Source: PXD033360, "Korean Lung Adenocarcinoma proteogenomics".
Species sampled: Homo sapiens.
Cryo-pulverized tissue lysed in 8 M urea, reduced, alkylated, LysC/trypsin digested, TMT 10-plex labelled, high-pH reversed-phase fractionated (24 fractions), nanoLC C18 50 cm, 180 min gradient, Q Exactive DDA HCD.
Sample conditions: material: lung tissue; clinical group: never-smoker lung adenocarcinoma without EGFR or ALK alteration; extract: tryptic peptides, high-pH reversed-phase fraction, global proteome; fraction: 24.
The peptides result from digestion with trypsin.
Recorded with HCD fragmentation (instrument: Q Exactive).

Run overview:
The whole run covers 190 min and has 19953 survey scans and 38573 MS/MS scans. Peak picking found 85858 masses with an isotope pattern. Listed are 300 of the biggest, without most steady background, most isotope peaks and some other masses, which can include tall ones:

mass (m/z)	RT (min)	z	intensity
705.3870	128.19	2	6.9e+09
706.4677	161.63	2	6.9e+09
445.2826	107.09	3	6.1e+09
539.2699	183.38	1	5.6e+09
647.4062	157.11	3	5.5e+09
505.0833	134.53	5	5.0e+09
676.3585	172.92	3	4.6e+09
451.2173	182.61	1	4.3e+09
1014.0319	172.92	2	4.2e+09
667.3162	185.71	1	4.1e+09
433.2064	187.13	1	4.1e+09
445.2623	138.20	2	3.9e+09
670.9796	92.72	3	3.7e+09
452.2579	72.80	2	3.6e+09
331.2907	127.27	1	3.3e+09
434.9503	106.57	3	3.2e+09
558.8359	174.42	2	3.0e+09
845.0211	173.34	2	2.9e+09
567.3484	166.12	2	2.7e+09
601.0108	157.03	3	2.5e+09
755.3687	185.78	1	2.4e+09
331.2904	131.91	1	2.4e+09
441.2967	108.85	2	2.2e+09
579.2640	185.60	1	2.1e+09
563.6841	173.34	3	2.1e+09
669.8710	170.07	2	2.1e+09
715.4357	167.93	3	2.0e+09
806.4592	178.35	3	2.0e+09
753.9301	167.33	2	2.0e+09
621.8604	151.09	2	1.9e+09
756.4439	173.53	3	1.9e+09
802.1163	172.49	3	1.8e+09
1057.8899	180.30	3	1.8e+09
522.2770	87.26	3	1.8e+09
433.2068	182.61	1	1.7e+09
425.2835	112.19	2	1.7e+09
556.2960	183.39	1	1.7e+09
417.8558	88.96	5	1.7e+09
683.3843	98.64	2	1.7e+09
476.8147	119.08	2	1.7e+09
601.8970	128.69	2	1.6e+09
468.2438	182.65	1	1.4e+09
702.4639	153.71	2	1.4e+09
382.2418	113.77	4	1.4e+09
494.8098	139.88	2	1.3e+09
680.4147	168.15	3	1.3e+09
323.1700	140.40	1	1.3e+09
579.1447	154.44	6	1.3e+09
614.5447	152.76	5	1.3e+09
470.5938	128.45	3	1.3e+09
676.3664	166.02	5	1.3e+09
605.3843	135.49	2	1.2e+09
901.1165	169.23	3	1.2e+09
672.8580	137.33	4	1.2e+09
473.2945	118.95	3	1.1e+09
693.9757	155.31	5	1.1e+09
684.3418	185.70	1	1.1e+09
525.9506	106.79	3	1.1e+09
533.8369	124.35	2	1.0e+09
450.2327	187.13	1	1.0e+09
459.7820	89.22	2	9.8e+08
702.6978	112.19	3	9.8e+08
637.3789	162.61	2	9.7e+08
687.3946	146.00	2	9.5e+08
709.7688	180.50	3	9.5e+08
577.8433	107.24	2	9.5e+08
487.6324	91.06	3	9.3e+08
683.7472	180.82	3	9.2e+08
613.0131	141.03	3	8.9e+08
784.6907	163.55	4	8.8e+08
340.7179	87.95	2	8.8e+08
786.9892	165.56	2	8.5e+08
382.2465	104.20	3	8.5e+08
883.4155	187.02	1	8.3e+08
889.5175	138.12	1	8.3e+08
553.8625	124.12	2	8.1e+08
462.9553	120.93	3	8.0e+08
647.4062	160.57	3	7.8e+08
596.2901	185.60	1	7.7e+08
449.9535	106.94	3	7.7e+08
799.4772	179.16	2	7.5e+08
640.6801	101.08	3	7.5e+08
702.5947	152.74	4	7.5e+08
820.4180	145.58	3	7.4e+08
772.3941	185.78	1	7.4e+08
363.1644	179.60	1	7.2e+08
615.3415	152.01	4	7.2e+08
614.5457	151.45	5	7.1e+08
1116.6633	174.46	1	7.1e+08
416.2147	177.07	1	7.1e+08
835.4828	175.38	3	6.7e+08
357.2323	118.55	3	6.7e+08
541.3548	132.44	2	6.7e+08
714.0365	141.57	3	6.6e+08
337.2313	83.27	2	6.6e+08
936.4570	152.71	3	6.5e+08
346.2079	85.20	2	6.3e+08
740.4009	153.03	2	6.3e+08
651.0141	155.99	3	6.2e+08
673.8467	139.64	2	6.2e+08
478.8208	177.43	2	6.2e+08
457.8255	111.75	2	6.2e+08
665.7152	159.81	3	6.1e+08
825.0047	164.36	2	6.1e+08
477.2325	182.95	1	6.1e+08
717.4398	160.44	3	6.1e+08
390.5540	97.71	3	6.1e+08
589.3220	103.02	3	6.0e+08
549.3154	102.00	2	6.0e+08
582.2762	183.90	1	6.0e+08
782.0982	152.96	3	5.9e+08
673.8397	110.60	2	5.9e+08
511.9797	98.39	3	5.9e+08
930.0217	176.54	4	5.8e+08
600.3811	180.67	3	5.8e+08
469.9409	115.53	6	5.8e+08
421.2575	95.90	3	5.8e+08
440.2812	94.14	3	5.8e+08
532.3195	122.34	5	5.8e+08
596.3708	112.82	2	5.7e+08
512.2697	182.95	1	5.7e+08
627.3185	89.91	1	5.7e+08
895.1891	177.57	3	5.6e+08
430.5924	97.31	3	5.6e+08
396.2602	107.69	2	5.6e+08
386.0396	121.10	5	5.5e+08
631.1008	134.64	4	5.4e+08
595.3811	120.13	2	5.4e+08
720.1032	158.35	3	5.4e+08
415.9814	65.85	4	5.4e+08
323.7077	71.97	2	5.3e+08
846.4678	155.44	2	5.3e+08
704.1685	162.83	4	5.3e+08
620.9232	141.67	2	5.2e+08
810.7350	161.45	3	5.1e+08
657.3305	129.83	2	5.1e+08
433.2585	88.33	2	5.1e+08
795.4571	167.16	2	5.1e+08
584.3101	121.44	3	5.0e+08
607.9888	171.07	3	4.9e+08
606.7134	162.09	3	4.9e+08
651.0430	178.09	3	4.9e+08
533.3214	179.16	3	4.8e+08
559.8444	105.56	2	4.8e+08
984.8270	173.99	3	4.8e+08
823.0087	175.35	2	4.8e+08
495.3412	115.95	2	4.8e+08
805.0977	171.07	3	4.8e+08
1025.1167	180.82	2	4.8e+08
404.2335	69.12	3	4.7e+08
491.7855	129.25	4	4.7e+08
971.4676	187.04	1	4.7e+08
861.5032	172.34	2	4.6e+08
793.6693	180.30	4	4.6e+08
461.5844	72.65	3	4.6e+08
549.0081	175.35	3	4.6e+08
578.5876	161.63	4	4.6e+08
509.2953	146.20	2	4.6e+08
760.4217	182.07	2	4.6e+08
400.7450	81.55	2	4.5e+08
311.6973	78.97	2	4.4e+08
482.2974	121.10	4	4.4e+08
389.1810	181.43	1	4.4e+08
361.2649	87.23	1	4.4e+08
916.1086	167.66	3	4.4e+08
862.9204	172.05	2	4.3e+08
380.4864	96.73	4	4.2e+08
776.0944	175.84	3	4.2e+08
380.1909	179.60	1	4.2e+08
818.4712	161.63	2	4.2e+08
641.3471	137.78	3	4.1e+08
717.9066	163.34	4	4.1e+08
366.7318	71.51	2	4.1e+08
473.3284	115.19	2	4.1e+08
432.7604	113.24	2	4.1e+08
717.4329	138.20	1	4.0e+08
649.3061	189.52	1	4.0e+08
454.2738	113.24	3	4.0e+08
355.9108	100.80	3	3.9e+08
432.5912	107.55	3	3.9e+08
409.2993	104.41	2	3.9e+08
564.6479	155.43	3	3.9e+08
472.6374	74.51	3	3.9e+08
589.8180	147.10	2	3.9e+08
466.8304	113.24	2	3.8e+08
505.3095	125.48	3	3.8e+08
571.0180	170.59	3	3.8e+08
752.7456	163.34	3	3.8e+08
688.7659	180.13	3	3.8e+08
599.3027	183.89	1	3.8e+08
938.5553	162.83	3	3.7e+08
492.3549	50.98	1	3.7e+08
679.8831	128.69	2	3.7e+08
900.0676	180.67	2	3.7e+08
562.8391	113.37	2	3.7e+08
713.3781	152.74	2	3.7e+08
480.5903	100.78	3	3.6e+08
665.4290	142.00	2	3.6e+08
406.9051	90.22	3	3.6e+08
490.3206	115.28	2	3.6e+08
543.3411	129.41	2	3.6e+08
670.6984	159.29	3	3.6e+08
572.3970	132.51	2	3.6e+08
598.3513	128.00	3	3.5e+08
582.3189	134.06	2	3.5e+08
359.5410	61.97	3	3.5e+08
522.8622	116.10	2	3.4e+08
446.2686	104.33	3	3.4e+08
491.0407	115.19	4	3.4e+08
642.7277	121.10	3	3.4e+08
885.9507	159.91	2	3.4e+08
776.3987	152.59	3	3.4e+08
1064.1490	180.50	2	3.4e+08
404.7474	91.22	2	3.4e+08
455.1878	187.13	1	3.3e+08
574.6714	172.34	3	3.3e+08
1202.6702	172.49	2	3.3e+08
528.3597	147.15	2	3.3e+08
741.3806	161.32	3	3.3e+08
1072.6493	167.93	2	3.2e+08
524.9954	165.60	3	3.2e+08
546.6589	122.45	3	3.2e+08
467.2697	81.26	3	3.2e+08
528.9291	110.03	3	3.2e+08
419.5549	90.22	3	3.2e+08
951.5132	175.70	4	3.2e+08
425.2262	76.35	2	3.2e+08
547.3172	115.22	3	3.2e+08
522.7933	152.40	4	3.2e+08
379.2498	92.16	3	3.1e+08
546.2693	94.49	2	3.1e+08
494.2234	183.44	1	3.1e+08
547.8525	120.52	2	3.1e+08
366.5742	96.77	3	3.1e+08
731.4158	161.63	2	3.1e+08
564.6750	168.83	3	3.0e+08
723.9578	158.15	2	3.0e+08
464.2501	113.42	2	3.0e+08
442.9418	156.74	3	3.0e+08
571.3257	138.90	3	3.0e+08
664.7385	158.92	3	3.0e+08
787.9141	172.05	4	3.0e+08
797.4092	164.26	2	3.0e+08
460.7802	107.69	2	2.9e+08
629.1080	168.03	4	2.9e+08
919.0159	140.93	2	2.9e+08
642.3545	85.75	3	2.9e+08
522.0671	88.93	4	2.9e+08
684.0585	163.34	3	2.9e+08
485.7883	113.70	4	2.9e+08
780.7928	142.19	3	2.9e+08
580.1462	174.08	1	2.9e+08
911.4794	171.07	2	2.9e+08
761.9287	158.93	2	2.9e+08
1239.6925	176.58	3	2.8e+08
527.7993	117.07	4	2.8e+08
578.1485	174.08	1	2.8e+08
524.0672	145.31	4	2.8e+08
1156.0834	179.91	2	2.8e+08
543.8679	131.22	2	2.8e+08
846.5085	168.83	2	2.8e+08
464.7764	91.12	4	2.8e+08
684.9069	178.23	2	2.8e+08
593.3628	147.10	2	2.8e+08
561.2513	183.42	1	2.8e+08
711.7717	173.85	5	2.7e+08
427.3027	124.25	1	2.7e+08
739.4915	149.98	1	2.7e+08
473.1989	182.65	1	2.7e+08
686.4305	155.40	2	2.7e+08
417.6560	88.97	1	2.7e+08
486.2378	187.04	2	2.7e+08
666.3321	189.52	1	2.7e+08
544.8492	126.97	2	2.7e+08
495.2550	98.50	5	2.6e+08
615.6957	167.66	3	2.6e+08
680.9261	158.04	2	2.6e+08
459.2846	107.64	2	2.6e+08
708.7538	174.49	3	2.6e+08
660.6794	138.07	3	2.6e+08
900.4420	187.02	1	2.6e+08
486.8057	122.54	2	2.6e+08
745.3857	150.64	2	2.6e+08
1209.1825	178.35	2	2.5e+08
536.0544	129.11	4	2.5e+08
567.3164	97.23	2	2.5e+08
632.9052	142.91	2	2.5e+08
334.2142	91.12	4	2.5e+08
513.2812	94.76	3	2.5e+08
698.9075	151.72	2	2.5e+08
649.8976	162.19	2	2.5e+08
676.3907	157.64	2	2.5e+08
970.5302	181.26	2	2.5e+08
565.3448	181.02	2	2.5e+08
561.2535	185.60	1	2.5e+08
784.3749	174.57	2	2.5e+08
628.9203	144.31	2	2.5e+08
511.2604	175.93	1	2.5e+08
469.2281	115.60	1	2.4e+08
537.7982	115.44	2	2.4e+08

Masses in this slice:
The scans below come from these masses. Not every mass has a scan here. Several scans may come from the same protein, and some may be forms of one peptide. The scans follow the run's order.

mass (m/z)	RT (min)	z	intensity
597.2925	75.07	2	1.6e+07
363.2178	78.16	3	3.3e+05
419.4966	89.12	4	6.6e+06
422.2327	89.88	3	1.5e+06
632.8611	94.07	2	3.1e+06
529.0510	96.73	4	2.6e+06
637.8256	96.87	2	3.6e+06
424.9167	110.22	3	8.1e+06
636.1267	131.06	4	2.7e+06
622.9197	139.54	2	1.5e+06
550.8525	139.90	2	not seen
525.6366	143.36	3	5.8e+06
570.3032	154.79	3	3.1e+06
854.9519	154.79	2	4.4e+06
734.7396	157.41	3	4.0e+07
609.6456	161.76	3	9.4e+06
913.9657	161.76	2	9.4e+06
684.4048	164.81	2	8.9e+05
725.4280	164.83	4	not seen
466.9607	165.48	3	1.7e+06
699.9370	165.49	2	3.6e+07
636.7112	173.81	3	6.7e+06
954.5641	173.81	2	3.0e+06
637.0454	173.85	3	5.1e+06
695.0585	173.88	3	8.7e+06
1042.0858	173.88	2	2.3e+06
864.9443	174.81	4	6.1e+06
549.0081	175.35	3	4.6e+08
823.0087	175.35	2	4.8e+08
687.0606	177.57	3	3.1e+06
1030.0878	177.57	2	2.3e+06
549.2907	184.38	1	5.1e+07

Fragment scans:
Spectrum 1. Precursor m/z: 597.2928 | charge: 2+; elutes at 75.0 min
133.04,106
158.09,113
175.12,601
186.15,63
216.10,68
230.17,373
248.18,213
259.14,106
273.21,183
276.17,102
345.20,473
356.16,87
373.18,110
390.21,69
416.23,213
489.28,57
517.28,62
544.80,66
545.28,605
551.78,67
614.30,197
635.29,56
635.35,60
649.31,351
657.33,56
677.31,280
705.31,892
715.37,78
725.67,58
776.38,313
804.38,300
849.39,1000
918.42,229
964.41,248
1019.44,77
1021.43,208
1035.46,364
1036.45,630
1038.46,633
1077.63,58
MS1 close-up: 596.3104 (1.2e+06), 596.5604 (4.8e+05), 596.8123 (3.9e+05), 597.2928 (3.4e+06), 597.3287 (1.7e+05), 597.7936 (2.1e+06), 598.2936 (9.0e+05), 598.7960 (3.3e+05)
Ion assignments: imm C(cam) (133.04), y1-NH3 (158.09), y1 (175.12), NT internal (216.10), intact tag (230.17), y2-NH3 (259.14), y2 (276.17), b1 (345.20), y3-NH3 (373.18), y3 (390.21), b2 (416.23), y4 (489.28), a3 (517.28), b3 (545.28), y5 (649.31), a4 (677.31), b4 (705.31), a5 (776.38), b5 (804.38), y7 (849.39), b6 (918.42)
Candidates, best first:
- [+229.1629]-DAEC[+57.0215]VNTR (0.99)
Protein: Latent-transforming growth factor beta-binding protein 2 (LTBP2, Q14767)

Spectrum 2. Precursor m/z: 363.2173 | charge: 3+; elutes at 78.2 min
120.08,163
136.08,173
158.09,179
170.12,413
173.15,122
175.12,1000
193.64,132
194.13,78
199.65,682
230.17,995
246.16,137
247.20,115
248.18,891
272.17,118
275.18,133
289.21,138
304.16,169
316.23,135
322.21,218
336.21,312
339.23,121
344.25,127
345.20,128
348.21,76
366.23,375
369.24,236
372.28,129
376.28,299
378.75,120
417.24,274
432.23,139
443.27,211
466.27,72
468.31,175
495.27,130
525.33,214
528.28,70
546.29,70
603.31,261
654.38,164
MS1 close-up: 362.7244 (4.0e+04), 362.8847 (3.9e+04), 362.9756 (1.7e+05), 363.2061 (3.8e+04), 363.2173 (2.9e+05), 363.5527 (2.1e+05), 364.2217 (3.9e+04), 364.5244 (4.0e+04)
Ion assignments: y1-NH3 (158.09), y1 (175.12), b1++ (193.64), intact tag (230.17), y2 (304.16), b4++ (336.21), y3 (417.24), b2-NH3 (468.31), b3-NH3 (525.33), y4-H2O (528.28), y4 (546.29), y5 (603.31), b4-NH3 (654.38)
Candidates, best first:
- [+229.1629]-RVGELER (0.99)
Protein: Golgin subfamily A member 2 (GOLGA2, Q08379)

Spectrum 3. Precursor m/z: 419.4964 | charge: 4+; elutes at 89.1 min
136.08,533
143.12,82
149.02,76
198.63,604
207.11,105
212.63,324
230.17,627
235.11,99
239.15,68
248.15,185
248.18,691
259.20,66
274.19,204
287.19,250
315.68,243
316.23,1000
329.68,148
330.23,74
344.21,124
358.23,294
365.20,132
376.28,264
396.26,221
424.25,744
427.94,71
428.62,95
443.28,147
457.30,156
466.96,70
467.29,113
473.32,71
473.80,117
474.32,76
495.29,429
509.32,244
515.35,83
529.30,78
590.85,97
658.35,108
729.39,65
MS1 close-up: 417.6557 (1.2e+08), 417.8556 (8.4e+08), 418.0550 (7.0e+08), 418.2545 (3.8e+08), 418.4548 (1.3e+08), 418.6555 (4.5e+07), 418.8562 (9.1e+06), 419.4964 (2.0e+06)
Ion assignments: imm Y (136.08), AY-CO internal (207.11), b2++ (212.63), intact tag (230.17), AY internal (235.11), b3++ (248.15), a1 (259.20), b1 (287.19), y3++ (316.23), b4++ (329.68), b5++ (365.20), y1 (376.28), a2 (396.26), b2 (424.25), a3 (467.29), y6++ (473.80), b3 (495.29), y7++ (509.32), y2-NH3 (515.35), y8++ (590.85), b4 (658.35), b5 (729.39)
Candidates, best first:
- [+229.1629]-GHAYAVTDVRK[+229.1629] (0.99)
Protein: Calpain-5 (CAPN5, O15484)

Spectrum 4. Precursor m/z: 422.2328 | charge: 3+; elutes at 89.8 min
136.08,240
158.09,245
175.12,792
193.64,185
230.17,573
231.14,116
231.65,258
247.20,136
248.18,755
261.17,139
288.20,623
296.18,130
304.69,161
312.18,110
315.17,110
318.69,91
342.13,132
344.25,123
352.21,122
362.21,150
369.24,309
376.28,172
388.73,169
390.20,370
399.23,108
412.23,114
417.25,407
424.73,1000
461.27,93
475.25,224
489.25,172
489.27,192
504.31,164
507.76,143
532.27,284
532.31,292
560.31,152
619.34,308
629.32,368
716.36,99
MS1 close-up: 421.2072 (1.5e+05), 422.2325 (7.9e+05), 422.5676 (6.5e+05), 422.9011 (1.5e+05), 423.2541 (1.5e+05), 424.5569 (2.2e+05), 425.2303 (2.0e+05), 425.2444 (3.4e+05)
Ion assignments: imm Y (136.08), y1-NH3 (158.09), y1 (175.12), b1++ (193.64), intact tag (230.17), y2 (288.20), y5++ (315.17), b3++ (318.69), PDE internal (342.13), y3-H2O (399.23), y3 (417.25), b5++ (424.73), b6++ (489.25), y4 (532.27), b2-NH3 (532.31), b3-NH3 (619.34), y5 (629.32), y6 (716.36)
Candidates, best first:
- [+229.1629]-RYSPDELR (0.99)
Protein: PHD finger protein 10 (PHF10, Q8WUB8)

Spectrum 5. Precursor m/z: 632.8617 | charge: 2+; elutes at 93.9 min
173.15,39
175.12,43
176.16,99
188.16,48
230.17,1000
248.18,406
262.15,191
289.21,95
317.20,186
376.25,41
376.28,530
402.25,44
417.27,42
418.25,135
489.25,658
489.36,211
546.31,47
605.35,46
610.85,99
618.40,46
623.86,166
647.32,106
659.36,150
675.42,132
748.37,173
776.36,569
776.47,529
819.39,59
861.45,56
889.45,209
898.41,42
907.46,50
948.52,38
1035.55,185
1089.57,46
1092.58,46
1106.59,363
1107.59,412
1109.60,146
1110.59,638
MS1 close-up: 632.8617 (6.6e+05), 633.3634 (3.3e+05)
Ion assignments: intact tag (230.17), a1 (289.21), b1 (317.20), y1 (376.28), b3 (489.25), y2 (489.36), y3 (618.40), precursor-H2O++ (623.86), b5 (647.32), y4 (675.42), a6 (748.37), b6 (776.36), y5 (776.47), a7 (861.45), b7 (889.45), y7 (948.52)
Candidates, best first:
- [+229.1629]-SGDTGEIK[+229.1629] (0.99)
Protein: RuvB-like 2 (RUVBL2, Q9Y230)

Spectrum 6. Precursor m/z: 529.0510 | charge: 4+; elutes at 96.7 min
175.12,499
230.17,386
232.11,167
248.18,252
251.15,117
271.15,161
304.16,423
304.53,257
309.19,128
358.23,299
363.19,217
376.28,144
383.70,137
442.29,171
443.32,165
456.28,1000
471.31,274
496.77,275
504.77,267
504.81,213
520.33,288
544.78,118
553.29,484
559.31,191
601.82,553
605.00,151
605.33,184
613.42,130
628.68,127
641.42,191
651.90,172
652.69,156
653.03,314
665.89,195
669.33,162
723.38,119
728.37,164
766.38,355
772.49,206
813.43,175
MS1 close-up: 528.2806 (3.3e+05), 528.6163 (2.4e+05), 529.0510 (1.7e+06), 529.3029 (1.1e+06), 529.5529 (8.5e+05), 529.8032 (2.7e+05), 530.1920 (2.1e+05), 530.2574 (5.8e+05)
Ion assignments: y1 (175.12), intact tag (230.17), GGR internal (271.15), y2 (304.16), b2 (358.23), y6-NH3++ (383.70), a3 (443.32), b8++ (456.28), b3 (471.31), y8++ (504.77), b9++ (504.81), y9-NH3++ (544.78), y9++ (553.29), y10++ (601.82), y17+++ (605.00), y17+++ isotope (605.33), a5 (613.42), b5 (641.42), b12++ (665.89), y5-NH3 (669.33), y13-NH3++ (728.37), y6-NH3 (766.38), y15-NH3++ (813.43)
Candidates, best first:
- [+229.1629]-AGLGLGGRPPPQPPREER (0.99)
Protein: Uncharacterized protein C1orf122 (C1orf122, Q6ZSJ8)

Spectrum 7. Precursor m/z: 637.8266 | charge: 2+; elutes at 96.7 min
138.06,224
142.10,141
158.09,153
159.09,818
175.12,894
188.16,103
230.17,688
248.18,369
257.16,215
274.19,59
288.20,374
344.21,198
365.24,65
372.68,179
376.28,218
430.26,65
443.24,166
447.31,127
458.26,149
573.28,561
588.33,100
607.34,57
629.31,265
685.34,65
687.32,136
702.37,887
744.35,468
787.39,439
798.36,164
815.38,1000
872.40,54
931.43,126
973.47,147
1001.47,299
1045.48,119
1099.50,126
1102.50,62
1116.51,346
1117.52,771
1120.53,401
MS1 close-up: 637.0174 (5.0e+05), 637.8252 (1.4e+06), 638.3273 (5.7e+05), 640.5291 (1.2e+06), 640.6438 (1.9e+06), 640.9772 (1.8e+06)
Ion assignments: y1-NH3 (158.09), imm W (159.09), y1 (175.12), intact tag (230.17), y2-NH3 (257.16), y2 (274.19), b1 (344.21), a2 (430.26), y3-NH3 (443.24), b2 (458.26), b3 (573.28), y5 (588.33), precursor-NH3++ (629.31), y6-NH3 (685.34), b4 (687.32), y6 (702.37), b5 (744.35), a6 (787.39), b6-NH3 (798.36), b6 (815.38), y8 (931.43), a7 (973.47), b7 (1001.47)
Candidates, best first:
- [+229.1629]-NNDNGAWVR (0.99)
Protein: Cell surface hyaluronidase CEMIP2 (CEMIP2, Q9UHN6)

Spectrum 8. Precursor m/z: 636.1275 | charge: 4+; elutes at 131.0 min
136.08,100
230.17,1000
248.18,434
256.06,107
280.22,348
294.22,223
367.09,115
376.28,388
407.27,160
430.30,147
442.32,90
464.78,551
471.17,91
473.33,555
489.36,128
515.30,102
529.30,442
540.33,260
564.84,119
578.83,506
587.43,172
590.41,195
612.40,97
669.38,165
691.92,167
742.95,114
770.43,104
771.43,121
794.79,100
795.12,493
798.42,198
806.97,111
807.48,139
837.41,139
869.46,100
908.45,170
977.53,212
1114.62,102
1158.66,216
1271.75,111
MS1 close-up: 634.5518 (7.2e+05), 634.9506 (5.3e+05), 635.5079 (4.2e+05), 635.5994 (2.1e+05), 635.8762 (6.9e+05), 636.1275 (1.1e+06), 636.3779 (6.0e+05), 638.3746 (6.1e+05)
Ion assignments: intact tag (230.17), b1++ (294.22), y1 (376.28), b3++ (407.27), b4++ (464.78), PEDE internal (471.17), y2 (473.33), b5++ (529.30), b6++ (578.83), b1 (587.43), y3-NH3 (612.40), b8++ (691.92), y11++ (806.97), y11++ isotope (807.48), y14++ (977.53), y7 (1158.66), y8 (1271.75)
Candidates, best first:
- [+229.1629]-K[+229.1629]PEDEVLIC[+57.0215]IQQRPK[+229.1629] at M+1 (0.99)
Protein: Calpain-5 (CAPN5, O15484)

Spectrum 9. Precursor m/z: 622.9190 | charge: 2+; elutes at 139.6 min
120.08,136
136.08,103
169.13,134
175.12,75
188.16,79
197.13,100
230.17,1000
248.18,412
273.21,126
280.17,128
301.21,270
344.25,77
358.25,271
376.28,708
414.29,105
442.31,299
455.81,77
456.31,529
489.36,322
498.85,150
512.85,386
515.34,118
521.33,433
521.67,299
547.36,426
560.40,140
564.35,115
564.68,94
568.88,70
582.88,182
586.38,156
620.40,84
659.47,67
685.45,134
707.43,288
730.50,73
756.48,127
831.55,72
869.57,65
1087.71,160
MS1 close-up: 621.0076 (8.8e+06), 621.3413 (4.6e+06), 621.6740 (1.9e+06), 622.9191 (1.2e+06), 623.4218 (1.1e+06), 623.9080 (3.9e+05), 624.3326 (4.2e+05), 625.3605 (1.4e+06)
Ion assignments: intact tag (230.17), a1 (273.21), b1 (301.21), y1 (376.28), b2 (414.29), y2 (489.36), b3 (515.34), y3 (560.40), b4 (586.38), y4 (659.47), b5 (685.45), y5 (730.50), b6 (756.48), y6 (831.55), b7 (869.57)
Candidates, best first:
- [+229.1629]-AITAVALK[+229.1629] (0.55)
- [+229.1629]-ALTAVALK[+229.1629] (0.40)
These differ only by I and L, which have the same mass.
Protein: Unconventional myosin-Vc (MYO5C, Q9NQX4) (or a close relative)

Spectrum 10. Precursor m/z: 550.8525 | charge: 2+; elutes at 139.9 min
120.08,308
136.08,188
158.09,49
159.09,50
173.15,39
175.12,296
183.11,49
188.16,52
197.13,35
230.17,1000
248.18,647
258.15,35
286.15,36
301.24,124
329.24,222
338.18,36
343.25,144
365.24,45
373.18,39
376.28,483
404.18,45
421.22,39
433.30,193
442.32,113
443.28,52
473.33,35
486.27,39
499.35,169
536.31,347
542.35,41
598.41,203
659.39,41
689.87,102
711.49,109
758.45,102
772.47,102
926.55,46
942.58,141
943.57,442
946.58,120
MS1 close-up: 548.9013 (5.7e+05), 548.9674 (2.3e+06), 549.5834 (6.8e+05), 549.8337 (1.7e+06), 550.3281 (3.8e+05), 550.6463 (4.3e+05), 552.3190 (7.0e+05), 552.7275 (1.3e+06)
Ion assignments: y1-NH3 (158.09), y1 (175.12), intact tag (230.17), y2-NH3 (286.15), a1 (301.24), b1 (329.24), y3-NH3 (373.18), b2 (442.32), y4-NH3 (486.27), b3 (499.35), precursor-NH3++ (542.35), b4 (598.41), y6 (659.39), b5 (711.49), y7 (772.47)
Candidates, best first:
- [+229.1629]-VLGVLSQR (0.90)
Protein: SH2 domain-containing protein 3A (SH2D3A, Q9BRG2)

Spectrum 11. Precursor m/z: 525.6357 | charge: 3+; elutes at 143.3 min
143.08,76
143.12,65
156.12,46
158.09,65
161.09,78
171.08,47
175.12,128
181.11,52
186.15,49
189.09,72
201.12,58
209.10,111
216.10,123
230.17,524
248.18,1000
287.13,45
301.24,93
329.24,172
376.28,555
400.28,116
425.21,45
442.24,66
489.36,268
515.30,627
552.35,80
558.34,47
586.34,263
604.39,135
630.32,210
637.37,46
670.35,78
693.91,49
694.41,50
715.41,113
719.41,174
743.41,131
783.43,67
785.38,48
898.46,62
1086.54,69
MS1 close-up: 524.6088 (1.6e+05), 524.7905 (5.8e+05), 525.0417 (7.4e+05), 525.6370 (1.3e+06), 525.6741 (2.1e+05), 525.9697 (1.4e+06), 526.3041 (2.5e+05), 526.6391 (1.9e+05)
Ion assignments: a2 (161.09), b2-H2O (171.08), b2 (189.09), intact tag (230.17), y1 (376.28), IGRD internal (442.24), y2 (489.36), y3 (604.39), b6 (630.32), y9++ (637.37), y10++ (693.91), y10++ isotope (694.41), a7 (715.41), y4 (719.41), b7 (743.41), b10 (1086.54)
Candidates, best first:
- STIGRDLIDDLK[+229.1629] (0.99)
Protein: Annexin A4 (ANXA4, P09525)

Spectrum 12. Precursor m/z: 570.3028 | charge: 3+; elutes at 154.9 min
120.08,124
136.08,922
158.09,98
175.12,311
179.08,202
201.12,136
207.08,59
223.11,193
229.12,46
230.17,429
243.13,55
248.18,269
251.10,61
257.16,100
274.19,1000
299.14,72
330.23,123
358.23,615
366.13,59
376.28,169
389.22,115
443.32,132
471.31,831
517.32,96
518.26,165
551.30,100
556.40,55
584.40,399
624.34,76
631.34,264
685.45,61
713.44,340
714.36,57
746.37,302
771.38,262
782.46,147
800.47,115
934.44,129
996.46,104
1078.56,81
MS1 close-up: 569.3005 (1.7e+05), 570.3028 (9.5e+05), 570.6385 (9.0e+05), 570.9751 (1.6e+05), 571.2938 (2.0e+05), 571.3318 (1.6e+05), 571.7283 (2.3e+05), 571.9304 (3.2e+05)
Ion assignments: imm Y (136.08), y1-NH3 (158.09), y1 (175.12), DI-CO internal (201.12), SY-CO internal (223.11), DI internal (229.12), intact tag (230.17), LE internal (243.13), SY internal (251.10), y2-NH3 (257.16), y2 (274.19), a1 (330.23), b1 (358.23), SYD internal (366.13), y3 (389.22), a2 (443.32), b2 (471.31), y4 (518.26), a3 (556.40), b3 (584.40), y5 (631.34), a4 (685.45), b4 (713.44), y6 (746.37), b5-H2O (782.46), b5 (800.47), y8 (996.46), b7 (1078.56)
Candidates, best first:
- [+229.1629]-QLLESYDIEDVR (0.99)
Protein: Unconventional myosin-Vc (MYO5C, Q9NQX4)

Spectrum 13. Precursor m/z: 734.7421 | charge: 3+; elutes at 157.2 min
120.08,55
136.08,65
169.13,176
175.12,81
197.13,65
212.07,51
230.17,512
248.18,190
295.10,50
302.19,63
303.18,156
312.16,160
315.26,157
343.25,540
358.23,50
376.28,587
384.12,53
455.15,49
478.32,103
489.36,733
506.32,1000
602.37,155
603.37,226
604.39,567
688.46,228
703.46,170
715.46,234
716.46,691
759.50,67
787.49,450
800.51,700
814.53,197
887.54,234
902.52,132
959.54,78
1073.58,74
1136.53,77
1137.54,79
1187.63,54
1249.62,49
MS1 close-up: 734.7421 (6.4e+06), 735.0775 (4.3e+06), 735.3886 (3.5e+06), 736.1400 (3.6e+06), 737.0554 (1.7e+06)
Ion assignments: imm Y (136.08), PV-CO internal (169.13), PV internal (197.13), intact tag (230.17), PVD internal (312.16), a1 (315.26), b1 (343.25), y1 (376.28), a2 (478.32), y2 (489.36), b2 (506.32), b3 (603.37), y3 (604.39), a4 (688.46), y4 (703.46), b4 (716.46), a5 (759.50), b5 (787.49), y5 (800.51), y6 (887.54), b6 (902.52), b7 (959.54), b8 (1073.58), b9 (1187.63)
Candidates, best first:
- [+229.1629]-LYPIAN[+0.9840]GNNQSPVDIK[+229.1629] (0.99)
Protein: Carbonic anhydrase 1 (CA1, P00915)

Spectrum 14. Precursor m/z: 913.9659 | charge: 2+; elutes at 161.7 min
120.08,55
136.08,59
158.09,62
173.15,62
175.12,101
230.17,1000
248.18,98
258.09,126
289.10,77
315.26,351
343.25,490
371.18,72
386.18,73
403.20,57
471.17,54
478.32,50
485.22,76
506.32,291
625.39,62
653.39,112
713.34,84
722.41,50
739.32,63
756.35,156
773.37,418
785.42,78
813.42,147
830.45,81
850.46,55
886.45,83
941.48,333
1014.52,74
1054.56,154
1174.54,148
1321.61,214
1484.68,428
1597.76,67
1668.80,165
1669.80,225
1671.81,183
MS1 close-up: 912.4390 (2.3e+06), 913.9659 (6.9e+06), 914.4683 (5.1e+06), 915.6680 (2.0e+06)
Ion assignments: imm F (120.08), imm Y (136.08), y1-NH3 (158.09), y1 (175.12), intact tag (230.17), PC[+57.0215] internal (258.09), C[+57.0215]Q internal (289.10), a1 (315.26), b1 (343.25), IPC[+57.0215] internal (371.18), y4-NH3 (386.18), y4 (403.20), YFC[+57.0215] internal (471.17), a2 (478.32), PC[+57.0215]LN internal (485.22), b2 (506.32), a3 (625.39), b3 (653.39), y7-NH3 (756.35), y7 (773.37), a4 (785.42), b4 (813.42), y8 (886.45), b5 (941.48), y9 (1014.52), b6 (1054.56), y10 (1174.54), y11 (1321.61), y12 (1484.68)
Candidates, best first:
- [+229.1629]-IYFC[+57.0215]QIPC[+57.0215]LNGGR (0.99)
Protein: Latent-transforming growth factor beta-binding protein 2 (LTBP2, Q14767)

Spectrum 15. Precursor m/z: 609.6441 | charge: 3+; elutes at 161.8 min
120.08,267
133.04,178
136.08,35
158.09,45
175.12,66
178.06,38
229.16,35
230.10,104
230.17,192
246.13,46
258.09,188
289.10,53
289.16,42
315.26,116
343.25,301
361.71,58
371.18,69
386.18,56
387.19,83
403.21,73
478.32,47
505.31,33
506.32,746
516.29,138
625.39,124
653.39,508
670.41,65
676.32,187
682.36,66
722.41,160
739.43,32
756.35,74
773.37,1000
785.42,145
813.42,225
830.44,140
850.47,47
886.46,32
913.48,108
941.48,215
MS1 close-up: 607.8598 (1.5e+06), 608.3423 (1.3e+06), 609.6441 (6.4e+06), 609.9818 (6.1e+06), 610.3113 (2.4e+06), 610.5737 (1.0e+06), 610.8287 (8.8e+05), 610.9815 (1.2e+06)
Same neutral mass as scan 14, at another charge and at about the same time. Shared peaks include scan 14's b2, b3, b4, b5, y1, y4, y7 and y8.
Ion assignments: imm F (120.08), imm C(cam) (133.04), imm Y (136.08), y1-NH3 (158.09), y1 (175.12), PC[+57.0215]-CO internal (230.10), intact tag (230.17), PC[+57.0215] internal (258.09), C[+57.0215]Q internal (289.10), y3 (289.16), a1 (315.26), b1 (343.25), IPC[+57.0215] internal (371.18), y4-NH3 (386.18), y7++ (387.19), y4 (403.21), a2 (478.32), b2 (506.32), y5 (516.29), a3 (625.39), b3 (653.39), y6 (676.32), y7-NH3 (756.35), y7 (773.37), a4 (785.42), b4 (813.42), y8 (886.46), a5 (913.48), b5 (941.48)
Candidates, best first:
- [+229.1629]-IYFC[+57.0215]QIPC[+57.0215]LNGGR (0.99)
Protein: Latent-transforming growth factor beta-binding protein 2 (LTBP2, Q14767)

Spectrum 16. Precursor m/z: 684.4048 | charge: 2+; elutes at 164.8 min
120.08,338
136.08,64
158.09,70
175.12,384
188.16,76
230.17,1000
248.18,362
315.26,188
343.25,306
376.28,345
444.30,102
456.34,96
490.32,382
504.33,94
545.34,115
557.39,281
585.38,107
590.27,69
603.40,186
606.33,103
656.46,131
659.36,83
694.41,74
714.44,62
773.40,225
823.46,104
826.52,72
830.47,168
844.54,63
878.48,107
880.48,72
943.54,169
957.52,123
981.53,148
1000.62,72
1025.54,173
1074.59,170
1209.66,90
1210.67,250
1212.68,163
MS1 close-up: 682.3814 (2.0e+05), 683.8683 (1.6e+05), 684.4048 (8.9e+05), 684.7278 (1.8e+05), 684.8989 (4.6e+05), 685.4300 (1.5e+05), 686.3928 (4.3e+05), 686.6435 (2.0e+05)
Ion assignments: imm F (120.08), y1-NH3 (158.09), y1 (175.12), intact tag (230.17), a1 (315.26), b1 (343.25), b2 (490.32), y5 (545.34), b4 (694.41), b5 (823.46), y8 (878.48), b6 (880.48), b7 (981.53), y9 (1025.54)
Candidates, best first:
- [+229.1629]-LFFGEGTVLR (0.90)
Protein: Cytosolic purine 5'-nucleotidase (NT5C2, P49902)

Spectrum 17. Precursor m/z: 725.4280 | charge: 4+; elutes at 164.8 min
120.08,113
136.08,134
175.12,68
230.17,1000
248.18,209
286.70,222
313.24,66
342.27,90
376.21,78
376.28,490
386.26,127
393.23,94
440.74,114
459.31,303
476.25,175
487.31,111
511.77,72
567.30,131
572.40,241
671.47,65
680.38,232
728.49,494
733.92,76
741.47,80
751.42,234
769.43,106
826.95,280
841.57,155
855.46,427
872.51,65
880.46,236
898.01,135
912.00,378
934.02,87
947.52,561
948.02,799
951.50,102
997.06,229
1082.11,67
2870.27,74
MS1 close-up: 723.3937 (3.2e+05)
Ion assignments: imm Y (136.08), intact tag (230.17), y1 (376.28), b1 (393.23), y2-CH4SO (459.31), b3 (567.30), y3-CH4SO (572.40), y4-CH4SO (671.47), b4 (680.38), y5-CH4SO (728.49), b10++ (733.92), b5 (751.42), b11++ (769.43), b12++ (826.95), y6-CH4SO (841.57), b13++ (855.46), b6 (880.46), b14++ (912.00), b15++ (947.52), b15++ isotope (948.02), b7 (951.50), b16++ (997.06), b18++ (1082.11)
Candidates, best first:
- [+229.1629]-YSSLAEAASK[+229.1629]ADGLAVIGVLM[+15.9949]K[+229.1629] at M+1 (0.90)
Protein: Carbonic anhydrase 1 (CA1, P00915)

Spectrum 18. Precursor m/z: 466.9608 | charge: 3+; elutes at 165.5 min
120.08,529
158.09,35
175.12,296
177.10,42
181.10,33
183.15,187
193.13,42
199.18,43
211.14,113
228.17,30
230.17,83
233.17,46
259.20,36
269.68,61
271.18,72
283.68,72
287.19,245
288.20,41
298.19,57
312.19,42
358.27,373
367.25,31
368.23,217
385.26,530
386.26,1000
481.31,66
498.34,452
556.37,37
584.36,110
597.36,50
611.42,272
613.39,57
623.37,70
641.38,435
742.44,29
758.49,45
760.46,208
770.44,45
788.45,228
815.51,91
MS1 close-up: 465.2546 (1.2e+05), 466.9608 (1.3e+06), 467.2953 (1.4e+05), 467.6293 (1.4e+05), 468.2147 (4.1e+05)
Ion assignments: imm F (120.08), y1-NH3 (158.09), y1 (175.12), LP-CO internal (183.15), y3++ (193.13), LP internal (211.14), intact tag (230.17), a1 (259.20), y2-NH3 (271.18), b1 (287.19), y2 (288.20), a2 (358.27), y3-H2O (367.25), y3-NH3 (368.23), y3 (385.26), b2 (386.26), y4-NH3 (481.31), y4 (498.34), a4 (556.37), b4 (584.36), y5 (611.42), a5 (613.39), b5-H2O (623.37), b5 (641.38), y6 (758.49), a6 (760.46), b6-H2O (770.44), b6 (788.45), y7 (815.51)
Candidates, best first:
- [+229.1629]-GVPTGFILPIR (0.99)
Protein: C-1-tetrahydrofolate synthase, cytoplasmic (MTHFD1, P11586)

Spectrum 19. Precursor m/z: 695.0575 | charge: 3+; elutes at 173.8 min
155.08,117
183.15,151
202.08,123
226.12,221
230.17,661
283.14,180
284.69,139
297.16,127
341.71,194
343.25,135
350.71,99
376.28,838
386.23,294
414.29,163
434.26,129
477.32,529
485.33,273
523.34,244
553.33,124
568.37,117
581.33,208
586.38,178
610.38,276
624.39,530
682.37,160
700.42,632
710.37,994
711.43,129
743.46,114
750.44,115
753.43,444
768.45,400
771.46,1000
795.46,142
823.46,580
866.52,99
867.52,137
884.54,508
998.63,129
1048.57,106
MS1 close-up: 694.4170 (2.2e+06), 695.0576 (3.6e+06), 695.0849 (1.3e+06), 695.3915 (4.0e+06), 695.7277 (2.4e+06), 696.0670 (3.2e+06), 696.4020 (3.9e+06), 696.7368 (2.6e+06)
Ion assignments: intact tag (230.17), PQG internal (283.14), y1 (376.28), b2 (434.26), y2 (523.34), a3 (553.33), b3 (581.33), y3 (610.38), b4 (710.37), y4 (711.43), y5-H2O (750.44), y5 (768.45), a5 (795.46), b5 (823.46), b7 (1048.57)
Candidates, best first:
- [+229.1629]-FGFELPQGPLGTSFK[+229.1629] (0.99)
Protein: Thioredoxin-interacting protein (TXNIP, Q9H3M7)

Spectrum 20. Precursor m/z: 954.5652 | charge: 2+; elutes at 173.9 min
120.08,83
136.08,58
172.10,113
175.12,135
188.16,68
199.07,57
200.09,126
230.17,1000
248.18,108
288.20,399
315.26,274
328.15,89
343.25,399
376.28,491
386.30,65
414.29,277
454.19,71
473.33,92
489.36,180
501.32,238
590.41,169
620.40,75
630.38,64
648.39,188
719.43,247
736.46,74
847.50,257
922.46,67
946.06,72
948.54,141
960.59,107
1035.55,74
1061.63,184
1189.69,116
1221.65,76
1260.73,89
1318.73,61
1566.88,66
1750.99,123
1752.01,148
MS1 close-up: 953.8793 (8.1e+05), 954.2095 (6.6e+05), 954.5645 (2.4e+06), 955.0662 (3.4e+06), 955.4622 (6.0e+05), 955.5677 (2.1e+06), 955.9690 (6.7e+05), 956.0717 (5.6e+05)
Ion assignments: imm F (120.08), intact tag (230.17), a1 (315.26), b1 (343.25), y1 (376.28), a2 (386.30), b2 (414.29), a3 (473.33), y2 (489.36), b3 (501.32), y3 (590.41), a4 (620.40), b4-H2O (630.38), b4 (648.39), b5 (719.43), b6 (847.50), precursor-NH3++ (946.06), b7 (948.54), y6 (960.59), b9 (1189.69), y9 (1260.73), b10 (1318.73)
Candidates, best first:
- [+229.1629]-LASFAQTLQETLK[+229.1629] (0.99)
Protein: Endonuclease/exonuclease/phosphatase family domain-containing protein 1 (EEPD1, Q7L9B9)

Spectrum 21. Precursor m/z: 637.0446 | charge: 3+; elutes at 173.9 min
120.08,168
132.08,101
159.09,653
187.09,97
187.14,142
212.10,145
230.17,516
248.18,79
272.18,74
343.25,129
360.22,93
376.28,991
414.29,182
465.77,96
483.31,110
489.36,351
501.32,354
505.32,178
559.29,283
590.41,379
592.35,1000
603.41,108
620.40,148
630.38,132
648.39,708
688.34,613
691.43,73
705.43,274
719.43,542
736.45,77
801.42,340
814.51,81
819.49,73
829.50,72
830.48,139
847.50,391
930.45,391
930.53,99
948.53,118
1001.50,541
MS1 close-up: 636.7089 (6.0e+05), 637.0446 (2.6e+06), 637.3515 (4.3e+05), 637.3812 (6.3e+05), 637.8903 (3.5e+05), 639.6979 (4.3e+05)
Ion assignments: imm F (120.08), intact tag (230.17), b1 (343.25), y1 (376.28), b2 (414.29), b3-H2O (483.31), y2 (489.36), b3 (501.32), y3 (590.41), a4 (620.40), b4-H2O (630.38), b4 (648.39), a5 (691.43), b5 (719.43), a6 (819.49), y5-H2O (829.50), y5-NH3 (830.48), b6 (847.50), b7-H2O (930.53), b7 (948.53)
Candidates, best first:
- [+229.1629]-LASFAQTLQETLK[+229.1629] at M+1 (0.99)
Protein: Endonuclease/exonuclease/phosphatase family domain-containing protein 1 (EEPD1, Q7L9B9)

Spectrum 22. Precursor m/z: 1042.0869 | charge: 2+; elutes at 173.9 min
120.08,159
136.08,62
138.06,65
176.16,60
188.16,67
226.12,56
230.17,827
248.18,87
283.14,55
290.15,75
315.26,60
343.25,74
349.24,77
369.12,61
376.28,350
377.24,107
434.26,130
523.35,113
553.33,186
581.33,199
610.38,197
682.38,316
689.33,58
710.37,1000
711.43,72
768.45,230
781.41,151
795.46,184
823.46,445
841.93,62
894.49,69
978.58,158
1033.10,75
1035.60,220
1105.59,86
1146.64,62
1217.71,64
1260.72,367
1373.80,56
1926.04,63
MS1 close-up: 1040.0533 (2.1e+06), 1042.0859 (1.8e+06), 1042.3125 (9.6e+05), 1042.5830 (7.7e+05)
Same neutral mass as scan 19, in a different charge state and at about the same time. The peaks in common include scan 19's b3, b4, b5, y1, y2, y3, y4 and y5.
Ion assignments: imm F (120.08), PQ internal (226.12), intact tag (230.17), PQG internal (283.14), a1 (349.24), y1 (376.28), b1 (377.24), b2 (434.26), y2 (523.35), a3 (553.33), b3 (581.33), y3 (610.38), a4 (682.38), b4 (710.37), y4 (711.43), y5 (768.45), a5 (795.46), b5 (823.46), y7 (978.58), y8 (1035.60), b8 (1105.59), y9-NH3 (1146.64), y10 (1260.72), y11 (1373.80)
Candidates, best first:
- [+229.1629]-FGFELPQGPLGTSFK[+229.1629] (0.99)
Protein: Thioredoxin-interacting protein (TXNIP, Q9H3M7)

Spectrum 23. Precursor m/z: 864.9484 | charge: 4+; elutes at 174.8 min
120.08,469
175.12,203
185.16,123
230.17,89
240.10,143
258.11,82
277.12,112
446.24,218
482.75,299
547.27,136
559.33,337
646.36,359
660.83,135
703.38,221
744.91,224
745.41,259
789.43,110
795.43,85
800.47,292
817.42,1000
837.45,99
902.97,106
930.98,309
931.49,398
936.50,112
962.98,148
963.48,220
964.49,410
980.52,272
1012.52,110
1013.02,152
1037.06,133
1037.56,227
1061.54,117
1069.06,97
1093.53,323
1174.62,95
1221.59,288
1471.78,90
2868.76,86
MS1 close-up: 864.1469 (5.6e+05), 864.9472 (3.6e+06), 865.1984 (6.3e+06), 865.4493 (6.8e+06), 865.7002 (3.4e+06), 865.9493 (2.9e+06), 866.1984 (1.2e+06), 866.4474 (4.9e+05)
Ion assignments: imm F (120.08), y1 (175.12), intact tag (230.17), EQ-H2O internal (240.10), EQ internal (258.11), FE internal (277.12), b2 (446.24), b3 (559.33), b4 (646.36), b5 (703.38), y12++ (744.91), y12++ isotope (745.41), a6 (789.43), y13++ (795.43), y6 (800.47), b6 (817.42), y16-CH4SO++ (930.98), y16-CH4SO++ isotope (931.49), a7 (936.50), y16++ (962.98), y16++ isotope (963.48), b7 (964.49), y17-CH4SO++ (980.52), y17++ (1012.52), y17++ isotope (1013.02), y18-CH4SO++ (1037.06), y18-CH4SO++ isotope (1037.56), y8-NH3 (1061.54), y18++ (1069.06), b8 (1093.53), y9-NH3 (1174.62), b9 (1221.59), y12-NH3 (1471.78)
Candidates, best first:
- [+229.1629]-SELSGNFEQVIVGM[+15.9949]MTPTVLYDVQELRR (0.50)
- [+229.1629]-SELSGNFEQVIVGMM[+15.9949]TPTVLYDVQELRR (0.45)
The site of the modification is ambiguous.
Protein: Annexin A4 (ANXA4, P09525)

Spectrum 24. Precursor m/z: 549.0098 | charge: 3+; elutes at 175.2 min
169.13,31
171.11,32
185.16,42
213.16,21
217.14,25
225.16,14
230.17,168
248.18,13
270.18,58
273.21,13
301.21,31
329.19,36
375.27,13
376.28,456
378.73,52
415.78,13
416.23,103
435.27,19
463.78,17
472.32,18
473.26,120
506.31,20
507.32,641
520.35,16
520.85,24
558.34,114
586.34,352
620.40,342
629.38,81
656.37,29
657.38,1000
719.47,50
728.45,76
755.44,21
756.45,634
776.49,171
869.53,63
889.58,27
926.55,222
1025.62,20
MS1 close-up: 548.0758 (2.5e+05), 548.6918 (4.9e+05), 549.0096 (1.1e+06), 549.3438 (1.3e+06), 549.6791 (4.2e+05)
Ion assignments: GL internal (171.11), VI-CO internal (185.16), VI internal (213.16), intact tag (230.17), VIG internal (270.18), a1 (273.21), b1 (301.21), y1 (376.28), b2 (416.23), b3 (473.26), y2 (507.32), a4 (558.34), b4 (586.34), y3 (620.40), a5 (629.38), b5 (657.38), y4 (719.47), a6 (728.45), b6 (756.45), y5 (776.49), b7 (869.53), y6 (889.58), b8 (926.55), b9 (1025.62)
Candidates, best first:
- [+229.1629]-ADGLAVIGVLMK[+229.1629] (0.99)
Protein: Carbonic anhydrase 1 (CA1, P00915)

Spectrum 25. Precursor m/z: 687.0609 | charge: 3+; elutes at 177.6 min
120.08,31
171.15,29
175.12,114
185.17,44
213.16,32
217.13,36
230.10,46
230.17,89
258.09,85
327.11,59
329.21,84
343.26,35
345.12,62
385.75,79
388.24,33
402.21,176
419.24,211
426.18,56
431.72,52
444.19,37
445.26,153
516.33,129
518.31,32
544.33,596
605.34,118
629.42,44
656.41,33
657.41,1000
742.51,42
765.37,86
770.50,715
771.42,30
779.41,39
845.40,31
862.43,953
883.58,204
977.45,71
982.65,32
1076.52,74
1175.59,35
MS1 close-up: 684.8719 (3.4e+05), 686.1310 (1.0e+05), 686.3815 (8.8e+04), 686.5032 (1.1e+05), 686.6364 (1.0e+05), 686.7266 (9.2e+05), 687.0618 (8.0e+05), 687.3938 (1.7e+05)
Ion assignments: imm F (120.08), y1 (175.12), VL-CO internal (185.17), VL internal (213.16), PC[+57.0215]-CO internal (230.10), intact tag (230.17), PC[+57.0215] internal (258.09), PC[+57.0215]S-H2O internal (327.11), PC[+57.0215]S internal (345.12), b2 (388.24), y3-NH3 (402.21), y3 (419.24), y7++ (431.72), PC[+57.0215]SV internal (444.19), b3 (445.26), a4 (516.33), y4 (518.31), b4 (544.33), y5 (605.34), a5 (629.42), b5 (657.41), a6 (742.51), y6 (765.37), b6 (770.50), y7-NH3 (845.40), y7 (862.43), b7 (883.58), y8 (977.45), b8 (982.65), y9 (1076.52), y10 (1175.59)
Candidates, best first:
- [+229.1629]-SAGVLLLVVDPC[+57.0215]SVPFR at M+1 (0.99)
Protein: Cell surface hyaluronidase CEMIP2 (CEMIP2, Q9UHN6)

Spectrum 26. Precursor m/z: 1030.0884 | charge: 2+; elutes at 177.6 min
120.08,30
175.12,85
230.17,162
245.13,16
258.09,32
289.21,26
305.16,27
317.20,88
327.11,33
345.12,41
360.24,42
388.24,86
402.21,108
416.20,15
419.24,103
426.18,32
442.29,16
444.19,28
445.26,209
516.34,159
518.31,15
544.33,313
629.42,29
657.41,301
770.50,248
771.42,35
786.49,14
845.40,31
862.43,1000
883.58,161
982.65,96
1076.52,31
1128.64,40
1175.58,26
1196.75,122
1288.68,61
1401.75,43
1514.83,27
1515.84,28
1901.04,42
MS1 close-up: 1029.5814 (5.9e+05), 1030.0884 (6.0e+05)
Ion assignments: imm F (120.08), y1 (175.12), intact tag (230.17), PF internal (245.13), PC[+57.0215] internal (258.09), a1 (289.21), y2-NH3 (305.16), b1 (317.20), PC[+57.0215]S-H2O internal (327.11), PC[+57.0215]S internal (345.12), a2 (360.24), b2 (388.24), y3-NH3 (402.21), y3 (419.24), PC[+57.0215]SV internal (444.19), b3 (445.26), a4 (516.34), y4 (518.31), b4 (544.33), a5 (629.42), b5 (657.41), b6 (770.50), y7-NH3 (845.40), y7 (862.43), b7 (883.58), b8 (982.65), y9 (1076.52), y10 (1175.58), b10 (1196.75), y11 (1288.68), y12 (1401.75), y13 (1514.83), y13 isotope (1515.84)
Candidates, best first:
- [+229.1629]-SAGVLLLVVDPC[+57.0215]SVPFR at M+1 (0.99)
Protein: Cell surface hyaluronidase CEMIP2 (CEMIP2, Q9UHN6)

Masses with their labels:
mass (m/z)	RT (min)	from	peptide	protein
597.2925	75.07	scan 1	[+229.1629]-DAEC[+57.0215]VNTR	LTBP2
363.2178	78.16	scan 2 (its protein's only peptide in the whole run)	[+229.1629]-RVGELER	GOLGA2 (rests on one peptide)
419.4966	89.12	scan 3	[+229.1629]-GHAYAVTDVRK[+229.1629]	CAPN5
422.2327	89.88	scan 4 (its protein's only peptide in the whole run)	[+229.1629]-RYSPDELR	PHF10 (rests on one peptide)
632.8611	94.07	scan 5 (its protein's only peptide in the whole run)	[+229.1629]-SGDTGEIK[+229.1629]	RUVBL2 (rests on one peptide)
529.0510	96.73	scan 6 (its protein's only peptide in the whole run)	[+229.1629]-AGLGLGGRPPPQPPREER	C1orf122 (rests on one peptide)
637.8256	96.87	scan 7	[+229.1629]-NNDNGAWVR	CEMIP2
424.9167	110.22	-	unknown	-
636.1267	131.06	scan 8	[+229.1629]-K[+229.1629]PEDEVLIC[+57.0215]IQQRPK[+229.1629] at M+1	CAPN5
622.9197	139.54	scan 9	[+229.1629]-AITAVALK[+229.1629] (I or L uncertain)	MYO5C (or a close relative)
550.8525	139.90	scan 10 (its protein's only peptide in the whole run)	[+229.1629]-VLGVLSQR	SH2D3A (rests on one peptide)
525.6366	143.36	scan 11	STIGRDLIDDLK[+229.1629]	ANXA4
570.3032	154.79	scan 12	[+229.1629]-QLLESYDIEDVR	MYO5C
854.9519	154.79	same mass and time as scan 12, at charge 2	[+229.1629]-QLLESYDIEDVR	MYO5C
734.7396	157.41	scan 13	[+229.1629]-LYPIAN[+0.9840]GNNQSPVDIK[+229.1629]	CA1
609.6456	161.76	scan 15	[+229.1629]-IYFC[+57.0215]QIPC[+57.0215]LNGGR	LTBP2
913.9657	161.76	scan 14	[+229.1629]-IYFC[+57.0215]QIPC[+57.0215]LNGGR	LTBP2
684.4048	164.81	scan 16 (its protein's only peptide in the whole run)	[+229.1629]-LFFGEGTVLR	NT5C2 (rests on one peptide)
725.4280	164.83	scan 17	[+229.1629]-YSSLAEAASK[+229.1629]ADGLAVIGVLM[+15.9949]K[+229.1629] at M+1	CA1
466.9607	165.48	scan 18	[+229.1629]-GVPTGFILPIR	MTHFD1
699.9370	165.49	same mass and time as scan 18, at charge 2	[+229.1629]-GVPTGFILPIR	MTHFD1
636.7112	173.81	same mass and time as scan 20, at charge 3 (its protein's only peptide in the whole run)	[+229.1629]-LASFAQTLQETLK[+229.1629]	EEPD1 (rests on one peptide)
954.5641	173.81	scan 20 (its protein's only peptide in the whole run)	[+229.1629]-LASFAQTLQETLK[+229.1629]	EEPD1 (rests on one peptide)
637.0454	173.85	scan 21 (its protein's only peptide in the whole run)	[+229.1629]-LASFAQTLQETLK[+229.1629] at M+1	EEPD1 (rests on one peptide)
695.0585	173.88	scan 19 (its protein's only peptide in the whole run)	[+229.1629]-FGFELPQGPLGTSFK[+229.1629]	TXNIP (rests on one peptide)
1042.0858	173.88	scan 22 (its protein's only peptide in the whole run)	[+229.1629]-FGFELPQGPLGTSFK[+229.1629]	TXNIP (rests on one peptide)
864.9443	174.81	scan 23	[+229.1629]-SELSGNFEQVIVGM[+15.9949]MTPTVLYDVQELRR (site uncertain)	ANXA4
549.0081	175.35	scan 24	[+229.1629]-ADGLAVIGVLMK[+229.1629]	CA1
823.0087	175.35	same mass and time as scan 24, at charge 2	[+229.1629]-ADGLAVIGVLMK[+229.1629]	CA1
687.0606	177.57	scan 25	[+229.1629]-SAGVLLLVVDPC[+57.0215]SVPFR at M+1	CEMIP2
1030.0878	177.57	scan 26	[+229.1629]-SAGVLLLVVDPC[+57.0215]SVPFR at M+1	CEMIP2
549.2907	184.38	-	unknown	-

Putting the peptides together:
- Scans 1, 14 and 15: 2 peptides of Latent-transforming growth factor beta-binding protein 2 (LTBP2, Q14767). These scans cover residues 397-409 and 634-641 of its 1821 residues.
- Scans 3 and 8: 2 peptides of Calpain-5 (CAPN5, O15484). These scans cover residues 251-261 and 396-410 of its 640 residues.
- Scans 7, 25 and 26: 2 peptides of Cell surface hyaluronidase CEMIP2 (CEMIP2, Q9UHN6). These scans cover residues 782-790 and 1242-1258 of its 1383 residues.
- Scans 9 and 12: 2 peptides of Unconventional myosin-Vc (MYO5C, Q9NQX4). These scans cover residues 799-806 and 1109-1120 of its 1742 residues. 1 of the peptides could also come from a close relative.
- Scans 11 and 23: 2 peptides of Annexin A4 (ANXA4, P09525). These scans cover residues 58-97 of its 319 residues.
- Scans 13, 17 and 24: 3 peptides of Carbonic anhydrase 1 (CA1, P00915). These scans cover residues 20-35 and 129-150 of its 261 residues.